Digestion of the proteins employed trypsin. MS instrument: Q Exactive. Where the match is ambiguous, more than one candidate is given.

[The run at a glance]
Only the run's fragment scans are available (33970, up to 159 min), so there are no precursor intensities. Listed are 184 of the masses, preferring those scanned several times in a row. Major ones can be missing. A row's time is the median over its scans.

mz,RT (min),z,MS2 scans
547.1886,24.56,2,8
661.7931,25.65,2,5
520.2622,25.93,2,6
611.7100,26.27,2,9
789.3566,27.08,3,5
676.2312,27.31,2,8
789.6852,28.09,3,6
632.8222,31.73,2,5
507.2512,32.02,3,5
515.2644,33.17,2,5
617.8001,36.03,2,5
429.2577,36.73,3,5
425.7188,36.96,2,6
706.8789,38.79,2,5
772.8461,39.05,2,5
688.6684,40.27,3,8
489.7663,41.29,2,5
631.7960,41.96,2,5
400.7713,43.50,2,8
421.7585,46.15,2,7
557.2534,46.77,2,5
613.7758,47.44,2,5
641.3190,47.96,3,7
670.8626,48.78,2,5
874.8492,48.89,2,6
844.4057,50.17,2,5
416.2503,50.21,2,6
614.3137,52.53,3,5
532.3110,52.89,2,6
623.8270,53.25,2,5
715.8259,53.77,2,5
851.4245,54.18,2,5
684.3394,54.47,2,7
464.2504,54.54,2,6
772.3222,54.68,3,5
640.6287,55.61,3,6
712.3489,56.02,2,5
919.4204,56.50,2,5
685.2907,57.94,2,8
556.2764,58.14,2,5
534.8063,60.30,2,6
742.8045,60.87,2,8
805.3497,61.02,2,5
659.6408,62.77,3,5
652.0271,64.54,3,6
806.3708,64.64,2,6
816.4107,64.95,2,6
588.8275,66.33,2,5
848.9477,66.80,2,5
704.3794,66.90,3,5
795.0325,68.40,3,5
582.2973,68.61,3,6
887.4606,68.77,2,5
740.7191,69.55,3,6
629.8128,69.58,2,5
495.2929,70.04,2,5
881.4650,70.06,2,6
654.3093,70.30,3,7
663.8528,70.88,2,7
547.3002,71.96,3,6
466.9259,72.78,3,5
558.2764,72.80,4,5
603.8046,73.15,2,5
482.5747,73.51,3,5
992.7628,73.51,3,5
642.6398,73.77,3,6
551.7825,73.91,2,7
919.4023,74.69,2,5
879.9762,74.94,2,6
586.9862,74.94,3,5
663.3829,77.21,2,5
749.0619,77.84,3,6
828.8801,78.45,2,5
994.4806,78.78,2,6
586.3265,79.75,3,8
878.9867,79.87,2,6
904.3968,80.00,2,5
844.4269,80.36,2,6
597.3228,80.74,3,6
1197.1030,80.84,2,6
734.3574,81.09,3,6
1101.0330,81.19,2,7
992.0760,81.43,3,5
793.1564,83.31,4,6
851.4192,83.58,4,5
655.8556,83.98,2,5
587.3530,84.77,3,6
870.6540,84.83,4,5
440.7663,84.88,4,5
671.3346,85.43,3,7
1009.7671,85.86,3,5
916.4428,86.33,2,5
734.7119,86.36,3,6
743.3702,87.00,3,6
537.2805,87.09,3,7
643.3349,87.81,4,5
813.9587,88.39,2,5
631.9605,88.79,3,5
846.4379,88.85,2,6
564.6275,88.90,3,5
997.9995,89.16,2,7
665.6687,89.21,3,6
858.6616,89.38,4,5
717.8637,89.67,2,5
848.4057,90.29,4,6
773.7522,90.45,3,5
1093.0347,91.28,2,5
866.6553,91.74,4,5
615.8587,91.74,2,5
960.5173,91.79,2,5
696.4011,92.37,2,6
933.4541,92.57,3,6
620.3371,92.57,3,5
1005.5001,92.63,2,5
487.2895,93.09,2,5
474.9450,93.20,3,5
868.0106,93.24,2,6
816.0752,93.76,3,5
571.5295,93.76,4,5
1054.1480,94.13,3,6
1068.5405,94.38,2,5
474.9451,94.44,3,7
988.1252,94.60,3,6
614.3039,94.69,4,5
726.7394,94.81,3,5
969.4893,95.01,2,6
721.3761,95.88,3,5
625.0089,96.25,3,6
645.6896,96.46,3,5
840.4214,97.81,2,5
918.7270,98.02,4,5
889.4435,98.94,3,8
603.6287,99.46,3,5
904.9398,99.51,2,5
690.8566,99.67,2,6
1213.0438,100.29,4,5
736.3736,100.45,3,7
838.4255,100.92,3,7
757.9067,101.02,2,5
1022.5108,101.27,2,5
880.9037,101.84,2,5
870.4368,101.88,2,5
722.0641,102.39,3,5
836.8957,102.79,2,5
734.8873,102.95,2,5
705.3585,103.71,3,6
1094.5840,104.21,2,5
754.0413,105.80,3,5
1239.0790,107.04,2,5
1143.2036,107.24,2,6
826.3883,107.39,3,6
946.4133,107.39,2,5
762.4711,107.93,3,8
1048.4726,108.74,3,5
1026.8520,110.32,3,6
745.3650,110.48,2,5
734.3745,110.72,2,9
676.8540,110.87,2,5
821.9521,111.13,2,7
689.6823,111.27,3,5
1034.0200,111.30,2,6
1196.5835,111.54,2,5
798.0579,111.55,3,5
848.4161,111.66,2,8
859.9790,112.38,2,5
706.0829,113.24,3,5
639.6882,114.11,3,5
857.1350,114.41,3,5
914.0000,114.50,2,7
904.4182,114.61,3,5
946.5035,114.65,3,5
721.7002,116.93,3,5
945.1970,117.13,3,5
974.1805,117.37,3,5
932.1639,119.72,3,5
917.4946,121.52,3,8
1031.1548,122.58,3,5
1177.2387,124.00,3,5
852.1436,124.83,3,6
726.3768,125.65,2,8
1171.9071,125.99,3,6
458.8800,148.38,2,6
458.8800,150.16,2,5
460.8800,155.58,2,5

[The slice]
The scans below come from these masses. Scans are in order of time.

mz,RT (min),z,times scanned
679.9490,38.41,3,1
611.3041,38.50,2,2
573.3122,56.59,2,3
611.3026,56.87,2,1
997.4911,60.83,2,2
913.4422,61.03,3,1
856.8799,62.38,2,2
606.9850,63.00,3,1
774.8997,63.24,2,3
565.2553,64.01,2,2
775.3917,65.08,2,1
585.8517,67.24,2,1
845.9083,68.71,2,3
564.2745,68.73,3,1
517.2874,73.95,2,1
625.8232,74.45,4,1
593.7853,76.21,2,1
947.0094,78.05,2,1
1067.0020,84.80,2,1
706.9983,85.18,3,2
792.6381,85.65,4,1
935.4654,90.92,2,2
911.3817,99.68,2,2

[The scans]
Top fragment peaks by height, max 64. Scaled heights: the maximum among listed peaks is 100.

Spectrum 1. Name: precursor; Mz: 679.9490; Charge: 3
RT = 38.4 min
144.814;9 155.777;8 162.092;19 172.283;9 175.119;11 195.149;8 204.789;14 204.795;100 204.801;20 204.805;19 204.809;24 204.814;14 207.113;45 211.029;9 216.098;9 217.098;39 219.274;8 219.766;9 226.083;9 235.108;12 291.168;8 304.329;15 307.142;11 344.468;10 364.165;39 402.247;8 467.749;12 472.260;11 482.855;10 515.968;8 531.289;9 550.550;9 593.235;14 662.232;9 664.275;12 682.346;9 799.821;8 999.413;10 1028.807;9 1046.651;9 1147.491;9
Candidates: {"FSAGINHC(+57.02)MQNNAGGDGC(+57.02)K": 0.90}
Annotated peaks:
ion	m/z
a2	207.113
internal SAG	216.098
b2-H2O	217.098
b2	235.108
y2	307.142
y3	364.165
y6	593.235
y7	664.275

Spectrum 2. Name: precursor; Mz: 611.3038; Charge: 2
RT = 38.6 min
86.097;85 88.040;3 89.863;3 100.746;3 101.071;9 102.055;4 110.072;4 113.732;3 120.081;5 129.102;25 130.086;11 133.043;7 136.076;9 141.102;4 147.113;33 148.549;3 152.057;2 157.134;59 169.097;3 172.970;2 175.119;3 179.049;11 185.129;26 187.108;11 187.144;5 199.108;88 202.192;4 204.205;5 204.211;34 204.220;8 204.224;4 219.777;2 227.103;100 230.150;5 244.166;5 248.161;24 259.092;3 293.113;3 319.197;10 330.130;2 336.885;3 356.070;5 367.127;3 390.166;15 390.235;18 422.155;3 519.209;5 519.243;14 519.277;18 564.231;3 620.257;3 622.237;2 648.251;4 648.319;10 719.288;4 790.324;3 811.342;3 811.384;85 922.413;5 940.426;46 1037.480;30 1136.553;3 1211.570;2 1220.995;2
Candidates: {"LAPEYEEAATK": 0.99}
Annotated peaks:
ion	m/z
imm L/I	86.097
imm E	102.055
y1-H2O	129.102
y1-NH3	130.086
imm Y	136.076
internal AP-CO	141.102
y1	147.113
a2	157.134
internal AP	169.097
b2	185.129
internal PE-CO	199.108
internal PE	227.103
y2-H2O	230.150
y2	248.161
internal EE	259.092
internal EY	293.113
y3	319.197
internal EEA	330.130
internal PEY	390.166
y4	390.235
internal EYE	422.155
internal PEYE	519.209
y9(2+)	519.243
y5	519.277
internal PEYEE	648.251
y6	648.319
internal PEYEEA	719.288
y7	811.384
y8-H2O	922.413
y8	940.426
y9	1037.480

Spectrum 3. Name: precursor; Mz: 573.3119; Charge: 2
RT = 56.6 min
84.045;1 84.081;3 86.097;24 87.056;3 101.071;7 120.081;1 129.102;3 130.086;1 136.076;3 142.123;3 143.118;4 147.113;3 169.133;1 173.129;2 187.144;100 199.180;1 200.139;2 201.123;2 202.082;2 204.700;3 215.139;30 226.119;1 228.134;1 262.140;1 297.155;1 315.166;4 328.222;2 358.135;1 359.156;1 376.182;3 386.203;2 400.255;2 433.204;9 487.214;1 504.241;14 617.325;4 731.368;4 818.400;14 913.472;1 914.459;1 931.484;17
Candidates: {"TILSNIAGNDK": 0.99}
Annotated peaks:
ion	m/z
imm K-NH3	84.081
imm L/I	86.097
imm N	87.056
y1-H2O	129.102
y1-NH3	130.086
y1	147.113
internal LS-CO	173.129
a2	187.144
internal NI-CO	200.139
internal LS	201.123
internal SN	202.082
b2	215.139
internal NI	228.134
y2	262.140
internal LSN-H2O	297.155
internal LSN	315.166
b3	328.222
internal AGND	358.135
y3-NH3	359.156
y3	376.182
internal SNIA	386.203
y4	433.204
y5-NH3	487.214
y5	504.241
y6	617.325
y7	731.368
y8	818.400
y9-H2O	913.472
y9-NH3	914.459
y9	931.484

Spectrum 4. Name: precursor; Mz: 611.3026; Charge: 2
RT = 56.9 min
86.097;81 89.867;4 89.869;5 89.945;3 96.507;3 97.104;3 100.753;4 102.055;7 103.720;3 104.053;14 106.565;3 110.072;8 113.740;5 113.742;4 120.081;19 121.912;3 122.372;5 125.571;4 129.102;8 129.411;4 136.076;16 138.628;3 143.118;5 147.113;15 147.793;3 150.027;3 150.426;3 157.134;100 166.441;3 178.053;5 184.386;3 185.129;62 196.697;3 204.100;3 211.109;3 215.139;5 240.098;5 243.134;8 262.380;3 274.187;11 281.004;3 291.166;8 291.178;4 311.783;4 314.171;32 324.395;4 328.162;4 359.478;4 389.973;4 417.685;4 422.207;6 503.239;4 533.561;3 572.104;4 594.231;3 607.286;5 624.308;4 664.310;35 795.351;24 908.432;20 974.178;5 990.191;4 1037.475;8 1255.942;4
Candidates: {"AIELMGGQMGSK": 0.99}
Annotated peaks:
ion	m/z
imm L/I	86.097
imm E	102.055
imm M	104.053
y1-H2O	129.102
y1	147.113
a2	157.134
b2	185.129
internal IE-CO	215.139
internal IE	243.134
y3	291.166
b3	314.171
y4	422.207
y6	607.286
y7	664.310
y8	795.351
y9	908.432
y10	1037.475

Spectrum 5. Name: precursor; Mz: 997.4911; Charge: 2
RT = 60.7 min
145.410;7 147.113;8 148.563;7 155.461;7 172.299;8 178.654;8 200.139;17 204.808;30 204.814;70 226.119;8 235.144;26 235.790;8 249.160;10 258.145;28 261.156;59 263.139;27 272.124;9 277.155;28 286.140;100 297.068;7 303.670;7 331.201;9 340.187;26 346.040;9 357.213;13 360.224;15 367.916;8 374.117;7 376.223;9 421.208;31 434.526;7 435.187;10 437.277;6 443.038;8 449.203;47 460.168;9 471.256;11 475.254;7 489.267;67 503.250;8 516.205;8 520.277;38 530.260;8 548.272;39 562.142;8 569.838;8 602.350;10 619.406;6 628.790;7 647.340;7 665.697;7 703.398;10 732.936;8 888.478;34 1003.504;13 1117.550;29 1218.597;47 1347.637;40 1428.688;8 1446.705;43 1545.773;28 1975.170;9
Candidates: {"GDIYVVETNDGQTIEVNK": 0.99}
Annotated peaks:
ion	m/z
y1	147.113
internal YV-CO	235.144
internal IY-CO	249.160
a3	258.145
y2	261.156
internal YV	263.139
internal IY	277.155
b3	286.140
y3	360.224
internal IYV	376.223
a4	421.208
b4	449.203
internal ETND	460.168
y4-H2O	471.256
y4	489.267
a5	520.277
b5-H2O	530.260
b5	548.272
y5	602.350
b6	647.340
y6	703.398
y8	888.478
y9	1003.504
y10	1117.550
y11	1218.597
y12	1347.637
y13-H2O	1428.688
y13	1446.705
y14	1545.773

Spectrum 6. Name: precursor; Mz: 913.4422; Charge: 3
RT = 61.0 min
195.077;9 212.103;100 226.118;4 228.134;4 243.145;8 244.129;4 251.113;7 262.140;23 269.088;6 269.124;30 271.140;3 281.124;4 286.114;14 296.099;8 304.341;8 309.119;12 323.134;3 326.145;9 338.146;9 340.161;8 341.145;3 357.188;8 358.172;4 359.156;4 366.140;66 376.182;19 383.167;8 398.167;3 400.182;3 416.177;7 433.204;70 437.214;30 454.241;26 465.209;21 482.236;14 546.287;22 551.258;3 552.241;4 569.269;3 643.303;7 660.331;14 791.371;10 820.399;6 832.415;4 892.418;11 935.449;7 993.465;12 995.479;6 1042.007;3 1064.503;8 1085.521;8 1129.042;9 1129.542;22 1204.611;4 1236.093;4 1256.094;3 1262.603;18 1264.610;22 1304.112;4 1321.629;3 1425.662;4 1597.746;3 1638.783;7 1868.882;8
Candidates: not identified

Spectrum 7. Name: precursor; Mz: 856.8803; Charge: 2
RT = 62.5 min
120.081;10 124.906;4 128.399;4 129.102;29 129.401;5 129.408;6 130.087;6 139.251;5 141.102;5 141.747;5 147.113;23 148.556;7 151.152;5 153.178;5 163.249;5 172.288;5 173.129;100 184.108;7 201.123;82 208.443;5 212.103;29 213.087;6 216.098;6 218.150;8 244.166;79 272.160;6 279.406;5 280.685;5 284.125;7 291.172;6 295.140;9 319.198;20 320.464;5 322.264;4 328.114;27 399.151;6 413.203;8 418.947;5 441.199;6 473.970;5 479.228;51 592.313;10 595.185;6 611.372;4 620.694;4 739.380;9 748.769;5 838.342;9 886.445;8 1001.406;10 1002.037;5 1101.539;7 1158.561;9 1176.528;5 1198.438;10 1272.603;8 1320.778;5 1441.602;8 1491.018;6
Candidates: {"TVAPDDIYC(+57.02)MTSDPK": 0.90}
Annotated peaks:
ion	m/z
y1-H2O	129.102
y1-NH3	130.087
y1	147.113
a2	173.129
b2	201.123
internal PD	213.087
y2	244.166
b3	272.160
internal APD	284.125
internal PDD	328.114
internal APDD	399.151
internal PDDI	441.199
y7	838.342
y8	1001.406
y12	1441.602

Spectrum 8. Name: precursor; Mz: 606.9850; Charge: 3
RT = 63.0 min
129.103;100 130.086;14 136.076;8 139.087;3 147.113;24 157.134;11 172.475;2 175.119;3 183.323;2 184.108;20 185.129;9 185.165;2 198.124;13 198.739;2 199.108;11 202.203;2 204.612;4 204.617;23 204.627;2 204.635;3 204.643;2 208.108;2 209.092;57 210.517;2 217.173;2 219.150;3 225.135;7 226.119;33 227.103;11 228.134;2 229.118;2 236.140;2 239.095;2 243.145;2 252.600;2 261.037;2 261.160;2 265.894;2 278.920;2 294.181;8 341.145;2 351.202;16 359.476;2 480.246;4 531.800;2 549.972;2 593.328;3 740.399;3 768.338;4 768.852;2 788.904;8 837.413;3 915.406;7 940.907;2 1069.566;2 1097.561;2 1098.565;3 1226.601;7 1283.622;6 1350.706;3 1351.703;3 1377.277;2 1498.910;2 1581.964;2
Candidates: {"NKPEPIREDFIEGFK": 0.99}
Annotated peaks:
ion	m/z
y1-H2O	129.103
y1-NH3	130.086
y1	147.113
b2-H2O	225.135
b2-NH3	226.119
b2	243.145
y2	294.181
y3	351.202
y4	480.246
y5	593.328
y6	740.399
y13(2+)	788.904
y7-H2O	837.413
y11	1350.706
y11 13C	1351.703

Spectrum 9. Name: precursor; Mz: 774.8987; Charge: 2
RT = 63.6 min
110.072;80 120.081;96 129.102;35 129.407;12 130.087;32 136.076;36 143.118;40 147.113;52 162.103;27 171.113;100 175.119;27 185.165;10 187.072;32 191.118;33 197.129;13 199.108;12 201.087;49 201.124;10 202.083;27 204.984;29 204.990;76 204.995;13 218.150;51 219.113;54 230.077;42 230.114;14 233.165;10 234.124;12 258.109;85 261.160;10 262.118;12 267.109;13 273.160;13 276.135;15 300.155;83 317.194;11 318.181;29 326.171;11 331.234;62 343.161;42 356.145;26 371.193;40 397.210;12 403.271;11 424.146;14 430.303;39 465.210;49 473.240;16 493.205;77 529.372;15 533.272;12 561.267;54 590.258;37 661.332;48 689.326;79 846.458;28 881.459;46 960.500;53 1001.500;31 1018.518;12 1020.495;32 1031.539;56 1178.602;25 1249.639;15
Candidates: {"LGEAFANSDDVVIAK": 0.99}
Annotated peaks:
ion	m/z
imm F	120.081
y1-H2O	129.102
y1-NH3	130.087
a2	143.118
y1	147.113
b2	171.113
y2-NH3	201.124
y2	218.150
internal GEA	258.109
b3	300.155
y3	331.234
b4	371.193
y4	430.303
y5	529.372
y8	846.458
y9	960.500
y10	1031.539
y11	1178.602
y12	1249.639

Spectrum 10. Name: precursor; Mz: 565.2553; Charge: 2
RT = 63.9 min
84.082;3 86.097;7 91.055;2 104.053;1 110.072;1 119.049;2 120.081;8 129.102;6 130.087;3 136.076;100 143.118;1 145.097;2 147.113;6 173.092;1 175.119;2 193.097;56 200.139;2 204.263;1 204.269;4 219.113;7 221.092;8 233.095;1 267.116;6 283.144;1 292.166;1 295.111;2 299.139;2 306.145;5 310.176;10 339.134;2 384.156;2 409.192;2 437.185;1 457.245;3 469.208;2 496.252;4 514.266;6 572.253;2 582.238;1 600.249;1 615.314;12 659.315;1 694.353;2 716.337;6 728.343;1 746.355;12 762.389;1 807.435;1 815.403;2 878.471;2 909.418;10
Candidates: {"GYYMTGFYK": 0.99}
Annotated peaks:
ion	m/z
imm K-NH3	84.082
imm M	104.053
imm F	120.081
y1-H2O	129.102
y1-NH3	130.087
imm Y	136.076
y1	147.113
a2	193.097
b2	221.092
internal MT	233.095
internal YM-CO	267.116
y2-H2O	292.166
internal YM	295.111
internal TGF	306.145
y2	310.176
b3	384.156
internal MTGF	437.185
y3	457.245
internal TGFY	469.208
y4	514.266
y5	615.314
y6-H2O	728.343
y6	746.355
y7	909.418

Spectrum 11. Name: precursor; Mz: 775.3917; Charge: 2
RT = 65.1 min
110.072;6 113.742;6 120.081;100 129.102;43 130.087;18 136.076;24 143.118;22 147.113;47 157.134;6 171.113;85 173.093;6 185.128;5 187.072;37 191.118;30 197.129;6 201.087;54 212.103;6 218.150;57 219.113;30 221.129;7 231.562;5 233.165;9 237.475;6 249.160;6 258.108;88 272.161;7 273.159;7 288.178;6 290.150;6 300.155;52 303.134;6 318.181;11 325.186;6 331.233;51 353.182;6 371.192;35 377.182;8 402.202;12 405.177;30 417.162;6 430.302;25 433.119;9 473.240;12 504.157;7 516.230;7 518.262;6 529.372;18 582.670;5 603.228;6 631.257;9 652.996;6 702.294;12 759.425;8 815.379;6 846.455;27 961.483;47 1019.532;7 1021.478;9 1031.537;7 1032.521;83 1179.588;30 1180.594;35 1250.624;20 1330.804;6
Compared with scan 9, the neutral mass is about 0.99 Da heavier. The peaks in common include that scan's b3, b4, y1, y2, y3, y4, y5 and y8. Shifted by that mass: that scan's y9 to 961.483, y10 to 1032.521, y11 to 1179.588, y12 to 1250.624.
Candidates: {"LGEAFAN(+0.98)SDDVVIAK": 0.99}
Annotated peaks:
ion	m/z
imm F	120.081
y1-H2O	129.102
y1-NH3	130.087
a2	143.118
y1	147.113
internal IA-CO	157.134
b2	171.113
internal EA-CO	173.093
internal IA	185.128
internal GE	187.072
internal AF-CO	191.118
internal EA	201.087
y2	218.150
internal AF	219.113
internal GEA	258.108
a3	272.161
internal AFA	290.150
b3	300.155
y3	331.233
b4-H2O	353.182
b4	371.192
internal GEAF	405.177
internal SDDV	417.162
y4	430.302
internal N(+0.98)SDD	433.119
b5	518.262
y5	529.372
y7	759.425
y8	846.455
y9	961.483
y10	1032.521
y11	1179.588
y11 13C	1180.594
y12	1250.624

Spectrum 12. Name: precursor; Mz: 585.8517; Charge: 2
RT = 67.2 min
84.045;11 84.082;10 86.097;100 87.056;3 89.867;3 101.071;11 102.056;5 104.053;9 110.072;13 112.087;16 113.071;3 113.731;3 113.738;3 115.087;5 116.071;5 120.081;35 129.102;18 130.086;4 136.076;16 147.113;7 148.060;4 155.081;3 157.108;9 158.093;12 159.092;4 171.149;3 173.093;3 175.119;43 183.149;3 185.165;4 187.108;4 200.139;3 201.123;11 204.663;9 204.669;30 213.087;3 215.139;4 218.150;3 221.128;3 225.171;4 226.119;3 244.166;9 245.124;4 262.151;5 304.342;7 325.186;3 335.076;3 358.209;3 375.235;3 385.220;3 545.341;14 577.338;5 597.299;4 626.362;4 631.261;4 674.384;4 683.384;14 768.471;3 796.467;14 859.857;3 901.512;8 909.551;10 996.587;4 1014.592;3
Candidates: {"RINLEGILSR": 0.99}
Annotated peaks:
ion	m/z
imm E-H2O	84.045
imm L/I	86.097
imm N	87.056
imm E	102.056
imm R-NH3	112.087
y1-H2O	157.108
y1-NH3	158.093
y1	175.119
internal LS	201.123
y2-NH3	245.124
y2	262.151
y3-NH3	358.209
y3	375.235
y5	545.341
precursor-NH3(2+)	577.338
b5	626.362
y6	674.384
b6	683.384
a7	768.471
b7	796.467
y8	901.512
b8	909.551
b9	996.587
y9	1014.592

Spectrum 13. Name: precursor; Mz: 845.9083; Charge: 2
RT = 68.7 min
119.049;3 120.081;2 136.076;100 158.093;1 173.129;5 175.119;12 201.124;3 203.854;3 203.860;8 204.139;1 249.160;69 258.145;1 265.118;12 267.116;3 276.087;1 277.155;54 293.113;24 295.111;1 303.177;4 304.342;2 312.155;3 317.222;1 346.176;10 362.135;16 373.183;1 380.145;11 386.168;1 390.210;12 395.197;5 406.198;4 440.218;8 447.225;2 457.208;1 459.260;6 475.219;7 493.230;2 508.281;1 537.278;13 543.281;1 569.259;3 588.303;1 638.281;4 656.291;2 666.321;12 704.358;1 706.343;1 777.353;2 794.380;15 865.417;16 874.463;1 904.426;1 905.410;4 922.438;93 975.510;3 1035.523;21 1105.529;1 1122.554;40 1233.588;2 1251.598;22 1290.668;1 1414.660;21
Candidates: {"YLYESIGAQEFSQR": 0.99}
Annotated peaks:
ion	m/z
imm F	120.081
imm Y	136.076
y1-NH3	158.093
internal SI-CO	173.129
y1	175.119
internal SI	201.124
a2	249.160
internal SIG	258.145
internal YE-CO	265.118
b2	277.155
internal YE	293.113
y2	303.177
internal YES-H2O	362.135
y3-NH3	373.183
internal YES	380.145
internal GAQE	386.168
y3	390.210
internal LYE	406.198
b3	440.218
internal LYES	493.230
y4	537.278
b4	569.259
b5-H2O	638.281
b5	656.291
y5	666.321
y6-NH3	777.353
y6	794.380
y7	865.417
y8-H2O	904.426
y8-NH3	905.410
y8	922.438
y9	1035.523
y10-NH3	1105.529
y10	1122.554
y11-H2O	1233.588
y11	1251.598
y12	1414.660

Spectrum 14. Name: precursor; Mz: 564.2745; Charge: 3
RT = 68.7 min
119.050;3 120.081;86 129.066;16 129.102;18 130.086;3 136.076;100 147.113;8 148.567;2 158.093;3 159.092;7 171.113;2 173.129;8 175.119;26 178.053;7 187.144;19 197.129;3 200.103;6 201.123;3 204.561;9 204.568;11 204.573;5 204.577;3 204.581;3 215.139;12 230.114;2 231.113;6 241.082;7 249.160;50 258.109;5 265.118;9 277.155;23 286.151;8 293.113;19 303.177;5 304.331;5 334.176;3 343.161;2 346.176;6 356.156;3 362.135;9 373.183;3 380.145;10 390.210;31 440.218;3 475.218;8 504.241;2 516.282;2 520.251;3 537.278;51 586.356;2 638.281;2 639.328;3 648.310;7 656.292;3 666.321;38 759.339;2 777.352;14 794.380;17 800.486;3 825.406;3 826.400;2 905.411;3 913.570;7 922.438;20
Same neutral mass as scan 13, in a different charge state and at about the same time. Shared peaks include scan 13's b5, y1, y2, y3, y4, y5, y6 and y8.
Candidates: {"YLYESIGAQEFSQR": 0.99}
Annotated peaks:
ion	m/z
imm F	120.081
internal GA	129.066
imm Y	136.076
y1-NH3	158.093
internal IG	171.113
internal SI-CO	173.129
y1	175.119
internal AQ	200.103
internal SI	201.123
internal QE-CO	230.114
a2	249.160
internal QE	258.109
internal YE-CO	265.118
b2	277.155
y2-NH3	286.151
internal YE	293.113
y2	303.177
internal YES-H2O	362.135
y3-NH3	373.183
internal YES	380.145
y3	390.210
b3	440.218
y4-NH3	520.251
y4	537.278
b5-H2O	638.281
y5-H2O	648.310
b5	656.292
y5	666.321
y6-NH3	777.352
y6	794.380
b7	826.400
y8-NH3	905.411
y8	922.438

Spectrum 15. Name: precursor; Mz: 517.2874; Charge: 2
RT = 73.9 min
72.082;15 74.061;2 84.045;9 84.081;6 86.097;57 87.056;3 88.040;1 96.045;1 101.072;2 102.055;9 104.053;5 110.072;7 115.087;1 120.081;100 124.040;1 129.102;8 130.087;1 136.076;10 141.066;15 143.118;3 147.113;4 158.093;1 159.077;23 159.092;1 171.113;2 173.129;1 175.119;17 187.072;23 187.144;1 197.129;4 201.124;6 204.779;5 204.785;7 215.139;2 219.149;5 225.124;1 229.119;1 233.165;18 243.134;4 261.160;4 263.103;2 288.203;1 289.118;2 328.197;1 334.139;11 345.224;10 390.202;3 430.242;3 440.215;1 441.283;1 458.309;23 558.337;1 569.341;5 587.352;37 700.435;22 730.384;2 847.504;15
Candidates: {"GEFLEIGIR": 0.99}
Annotated peaks:
ion	m/z
imm E-H2O	84.045
imm L/I	86.097
imm E	102.055
imm F	120.081
internal IG-CO	143.118
y1-NH3	158.093
a2	159.077
internal IG	171.113
y1	175.119
b2	187.072
internal LE-CO	215.139
internal LE-H2O	225.124
internal FL-CO	233.165
internal LE	243.134
internal FL	261.160
y2	288.203
y3-NH3	328.197
b3	334.139
y3	345.224
internal EFL	390.202
y4-NH3	441.283
y4	458.309
y5-H2O	569.341
y5	587.352
y6	700.435
y7	847.504

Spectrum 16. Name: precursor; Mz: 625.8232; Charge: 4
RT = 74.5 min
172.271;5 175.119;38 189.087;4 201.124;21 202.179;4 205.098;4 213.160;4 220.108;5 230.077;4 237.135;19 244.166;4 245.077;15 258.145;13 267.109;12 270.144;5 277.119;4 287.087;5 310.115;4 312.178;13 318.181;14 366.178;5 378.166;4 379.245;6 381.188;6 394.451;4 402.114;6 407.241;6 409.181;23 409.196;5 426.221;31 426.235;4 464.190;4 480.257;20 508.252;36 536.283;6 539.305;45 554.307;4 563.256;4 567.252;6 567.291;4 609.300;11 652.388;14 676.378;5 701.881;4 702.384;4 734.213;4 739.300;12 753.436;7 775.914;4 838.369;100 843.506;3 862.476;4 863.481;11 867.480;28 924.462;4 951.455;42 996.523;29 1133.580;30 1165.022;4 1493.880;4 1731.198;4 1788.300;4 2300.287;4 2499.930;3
Candidates: {"VGDHVTGGDIFGIVHENTLLNHR": 0.99}
Annotated peaks:
ion	m/z
y1	175.119
internal VT	201.124
b4(2+)	205.098
internal IV	213.160
internal GGD	230.077
internal HV	237.135
internal VTG	258.145
internal HE	267.109
internal GDH	310.115
y2	312.178
y5-NH3(2+)	318.181
internal VHE	366.178
a4	381.188
internal GIVH	407.241
b4	409.181
y3-NH3	409.196
y3	426.221
a5	480.257
b5	508.252
y4	539.305
y9(2+)	567.291
b6	609.300
y5	652.388
y12(2+)	701.881
y12(2+) 13C	702.384
y6	753.436
b9	838.369
y7	867.480
b10	951.455
y8	996.523
y9	1133.580

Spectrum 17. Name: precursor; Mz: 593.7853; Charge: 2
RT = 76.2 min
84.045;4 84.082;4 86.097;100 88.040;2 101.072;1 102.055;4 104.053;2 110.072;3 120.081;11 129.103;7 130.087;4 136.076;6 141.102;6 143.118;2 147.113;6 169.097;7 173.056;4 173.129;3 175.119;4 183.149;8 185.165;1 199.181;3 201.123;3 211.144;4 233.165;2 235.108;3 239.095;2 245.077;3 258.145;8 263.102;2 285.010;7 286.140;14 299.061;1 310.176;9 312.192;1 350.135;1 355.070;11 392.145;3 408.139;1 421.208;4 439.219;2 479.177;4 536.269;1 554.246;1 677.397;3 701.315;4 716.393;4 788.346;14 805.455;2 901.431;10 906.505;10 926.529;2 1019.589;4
Candidates: {"DGLLSFDEYK": 0.99}
Annotated peaks:
ion	m/z
imm E-H2O	84.045
imm K-NH3	84.082
imm L/I	86.097
a1	88.040
imm E	102.055
imm F	120.081
y1-H2O	129.103
y1-NH3	130.087
imm Y	136.076
y1	147.113
b2	173.056
internal LS-CO	173.129
internal LS	201.123
internal SF	235.108
internal DE	245.077
a3	258.145
internal FD	263.102
b3	286.140
y2	310.176
internal SFD	350.135
internal FDE	392.145
internal DEY	408.139
y3-H2O	421.208
y3	439.219
internal SFDE	479.177
y9(2+)	536.269
y4	554.246
y5	701.315
y6	788.346
y7	901.431

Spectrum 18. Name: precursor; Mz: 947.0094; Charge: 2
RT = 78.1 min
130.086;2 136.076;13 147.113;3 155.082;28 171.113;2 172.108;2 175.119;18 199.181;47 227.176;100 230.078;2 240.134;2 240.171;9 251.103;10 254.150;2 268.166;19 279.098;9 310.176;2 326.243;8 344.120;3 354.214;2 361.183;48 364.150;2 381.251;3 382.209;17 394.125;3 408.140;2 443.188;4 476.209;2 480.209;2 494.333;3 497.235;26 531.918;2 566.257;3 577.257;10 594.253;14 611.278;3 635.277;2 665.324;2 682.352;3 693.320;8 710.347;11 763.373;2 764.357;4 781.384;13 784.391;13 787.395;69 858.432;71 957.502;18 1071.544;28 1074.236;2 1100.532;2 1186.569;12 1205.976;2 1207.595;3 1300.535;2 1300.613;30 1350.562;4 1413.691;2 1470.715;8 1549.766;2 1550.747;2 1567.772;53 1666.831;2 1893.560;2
Candidates: {"ILVPGINDNVAPLTDGER": 0.99}
Annotated peaks:
ion	m/z
internal PG	155.082
internal GI	171.113
y1	175.119
a2	199.181
b2	227.176
internal ND	230.078
internal VPG	254.150
internal PGI	268.166
b3	326.243
internal NDN	344.120
y3	361.183
internal VAPL	381.251
internal PGIN	382.209
internal NDNV	443.188
y4	476.209
internal PGIND	497.235
y5	577.257
internal PGINDN	611.278
y15(2+)	784.391
y7	787.395
y8	858.432
y9	957.502
y10	1071.544
y11	1186.569
y12	1300.613
y13	1413.691
y14	1470.715
y15-H2O	1549.766
y15-NH3	1550.747
y15	1567.772
y16	1666.831

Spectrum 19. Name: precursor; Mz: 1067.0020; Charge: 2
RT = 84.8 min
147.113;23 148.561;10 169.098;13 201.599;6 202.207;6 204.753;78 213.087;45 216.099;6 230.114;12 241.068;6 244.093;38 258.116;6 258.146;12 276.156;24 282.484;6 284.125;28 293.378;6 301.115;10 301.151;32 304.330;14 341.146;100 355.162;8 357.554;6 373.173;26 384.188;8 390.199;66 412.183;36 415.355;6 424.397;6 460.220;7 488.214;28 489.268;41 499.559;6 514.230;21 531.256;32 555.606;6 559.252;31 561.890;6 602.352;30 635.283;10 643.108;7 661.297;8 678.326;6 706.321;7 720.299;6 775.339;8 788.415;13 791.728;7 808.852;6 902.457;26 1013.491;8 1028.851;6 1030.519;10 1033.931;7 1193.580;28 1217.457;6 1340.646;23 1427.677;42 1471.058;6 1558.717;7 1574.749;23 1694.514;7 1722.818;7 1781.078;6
Candidates: no confident match

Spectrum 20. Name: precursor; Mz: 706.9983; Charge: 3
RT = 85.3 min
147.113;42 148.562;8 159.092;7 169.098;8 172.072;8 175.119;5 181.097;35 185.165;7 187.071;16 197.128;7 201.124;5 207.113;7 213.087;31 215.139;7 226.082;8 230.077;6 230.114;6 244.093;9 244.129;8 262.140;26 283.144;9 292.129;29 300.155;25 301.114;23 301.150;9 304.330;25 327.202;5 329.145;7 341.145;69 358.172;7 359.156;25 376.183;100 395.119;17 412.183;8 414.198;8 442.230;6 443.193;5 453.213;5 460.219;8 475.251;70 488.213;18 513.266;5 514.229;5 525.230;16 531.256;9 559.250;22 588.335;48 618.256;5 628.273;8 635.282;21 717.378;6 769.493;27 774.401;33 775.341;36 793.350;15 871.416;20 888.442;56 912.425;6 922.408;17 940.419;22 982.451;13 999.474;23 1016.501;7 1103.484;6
Candidates: {"APDQFFSFYQNGELVNDK": 0.99}
Annotated peaks:
ion	m/z
y1	147.113
b2	169.098
internal NG	172.072
internal GE	187.071
internal PD	213.087
internal ND	230.077
internal DQ	244.093
y2-H2O	244.129
y2	262.140
internal YQ	292.129
internal GEL	300.155
internal NGE	301.114
internal LVN	327.202
internal VND	329.145
internal PDQ	341.145
y3-H2O	358.172
y3-NH3	359.156
y3	376.183
b4	412.183
internal NGEL	414.198
internal LVND	442.230
y4	475.251
internal PDQF	488.213
a5	531.256
b5	559.250
y5	588.335
internal PDQFF	635.282
y6	717.378
y7	774.401
b7-H2O	775.341
b7	793.350
y8-NH3	871.416
y8	888.442
a8	912.425
b8-H2O	922.408
b8	940.419
y9-NH3	999.474
y9	1016.501
b9	1103.484

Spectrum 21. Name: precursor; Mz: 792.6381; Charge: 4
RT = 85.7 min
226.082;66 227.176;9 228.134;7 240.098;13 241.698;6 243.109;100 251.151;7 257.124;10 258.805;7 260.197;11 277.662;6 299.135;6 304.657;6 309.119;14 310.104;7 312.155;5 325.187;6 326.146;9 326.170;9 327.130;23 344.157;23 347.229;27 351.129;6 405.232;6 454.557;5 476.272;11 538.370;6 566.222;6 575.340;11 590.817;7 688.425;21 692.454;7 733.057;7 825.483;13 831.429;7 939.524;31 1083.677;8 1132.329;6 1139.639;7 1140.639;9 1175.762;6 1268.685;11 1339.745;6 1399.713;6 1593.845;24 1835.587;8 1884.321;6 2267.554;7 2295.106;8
Candidates: {"NQTSQQQLDDQC(+57.02)KPVEESINHLVESLK": 0.90}
Annotated peaks:
ion	m/z
b2-NH3	226.082
internal IN	228.134
b2	243.109
internal HL	251.151
internal QQ	257.124
y2	260.197
b3-H2O	326.146
internal PVE	326.170
b3-NH3	327.130
b3	344.157
y3	347.229
y4	476.272
y5	575.340
y6	688.425
y7	825.483
y8	939.524
y10	1139.639
y10 13C	1140.639
y11	1268.685
y14	1593.845

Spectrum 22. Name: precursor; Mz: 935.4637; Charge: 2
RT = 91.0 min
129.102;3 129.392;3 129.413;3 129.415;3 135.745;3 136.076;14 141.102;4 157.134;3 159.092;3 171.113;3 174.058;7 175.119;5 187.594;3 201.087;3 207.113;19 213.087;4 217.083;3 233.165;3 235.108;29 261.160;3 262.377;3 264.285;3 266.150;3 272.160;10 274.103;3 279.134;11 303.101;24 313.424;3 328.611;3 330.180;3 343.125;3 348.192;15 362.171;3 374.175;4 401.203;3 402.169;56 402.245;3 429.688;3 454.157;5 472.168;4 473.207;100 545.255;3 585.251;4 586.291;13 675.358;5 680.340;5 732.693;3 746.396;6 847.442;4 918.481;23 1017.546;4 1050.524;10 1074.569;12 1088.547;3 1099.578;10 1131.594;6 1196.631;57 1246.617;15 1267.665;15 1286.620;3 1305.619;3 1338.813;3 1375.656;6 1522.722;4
Candidates: {"SFLFEDGGVATASWNIR": 0.65, "SFIFEDGGVATASWNIR": 0.35}
The sequence fits with Ile and with Leu.
Annotated peaks, assuming the first:
ion	m/z
imm W	159.092
y1	175.119
a2	207.113
b2	235.108
internal VAT	272.160
b3-H2O	330.180
b3	348.192
y3	402.245
y5	675.358
y6	746.396
y7	847.442
y8	918.481
y9	1017.546
y10	1074.569
y11	1131.594
y12	1246.617
y13	1375.656
y14	1522.722

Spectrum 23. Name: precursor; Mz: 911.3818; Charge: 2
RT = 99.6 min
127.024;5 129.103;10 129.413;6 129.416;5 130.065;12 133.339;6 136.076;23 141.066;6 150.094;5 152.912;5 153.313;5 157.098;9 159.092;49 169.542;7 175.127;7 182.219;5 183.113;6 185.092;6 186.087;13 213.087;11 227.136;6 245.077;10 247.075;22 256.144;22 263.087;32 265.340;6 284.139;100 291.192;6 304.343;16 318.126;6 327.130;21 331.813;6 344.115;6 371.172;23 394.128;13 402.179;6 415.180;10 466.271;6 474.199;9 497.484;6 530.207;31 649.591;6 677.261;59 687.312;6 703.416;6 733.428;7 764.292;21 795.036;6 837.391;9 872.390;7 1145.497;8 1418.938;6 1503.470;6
Candidates: {"ANPDNFGGVWSPWMDE": 0.90}
Annotated peaks:
ion	m/z
imm W	159.092
b2	186.087
y2-H2O	245.077
y2	263.087
internal NPD	327.130
internal WSP	371.172
y3	394.128
internal PWM	415.180
internal PDNF	474.199
internal PWMD	530.207
y5	677.261
y6	764.292
b9	872.390
b11	1145.497

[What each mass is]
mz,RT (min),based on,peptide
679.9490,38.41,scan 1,FSAGINHC(+57.02)MQNNAGGDGC(+57.02)K
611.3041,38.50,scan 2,LAPEYEEAATK
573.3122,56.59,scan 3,TILSNIAGNDK
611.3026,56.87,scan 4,AIELMGGQMGSK
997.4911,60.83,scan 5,GDIYVVETNDGQTIEVNK
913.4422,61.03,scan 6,unassigned
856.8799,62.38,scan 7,TVAPDDIYC(+57.02)MTSDPK
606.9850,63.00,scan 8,NKPEPIREDFIEGFK
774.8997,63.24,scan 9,LGEAFANSDDVVIAK
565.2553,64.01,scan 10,GYYMTGFYK
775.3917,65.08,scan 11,LGEAFAN(+0.98)SDDVVIAK
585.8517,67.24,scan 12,RINLEGILSR
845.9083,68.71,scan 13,YLYESIGAQEFSQR
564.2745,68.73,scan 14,YLYESIGAQEFSQR
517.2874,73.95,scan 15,GEFLEIGIR
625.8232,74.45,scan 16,VGDHVTGGDIFGIVHENTLLNHR
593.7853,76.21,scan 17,DGLLSFDEYK
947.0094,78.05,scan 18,ILVPGINDNVAPLTDGER
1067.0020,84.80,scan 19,unassigned
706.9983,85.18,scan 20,APDQFFSFYQNGELVNDK
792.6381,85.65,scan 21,NQTSQQQLDDQC(+57.02)KPVEESINHLVESLK
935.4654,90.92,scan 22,SFLFEDGGVATASWNIR (I or L uncertain)
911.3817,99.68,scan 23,ANPDNFGGVWSPWMDE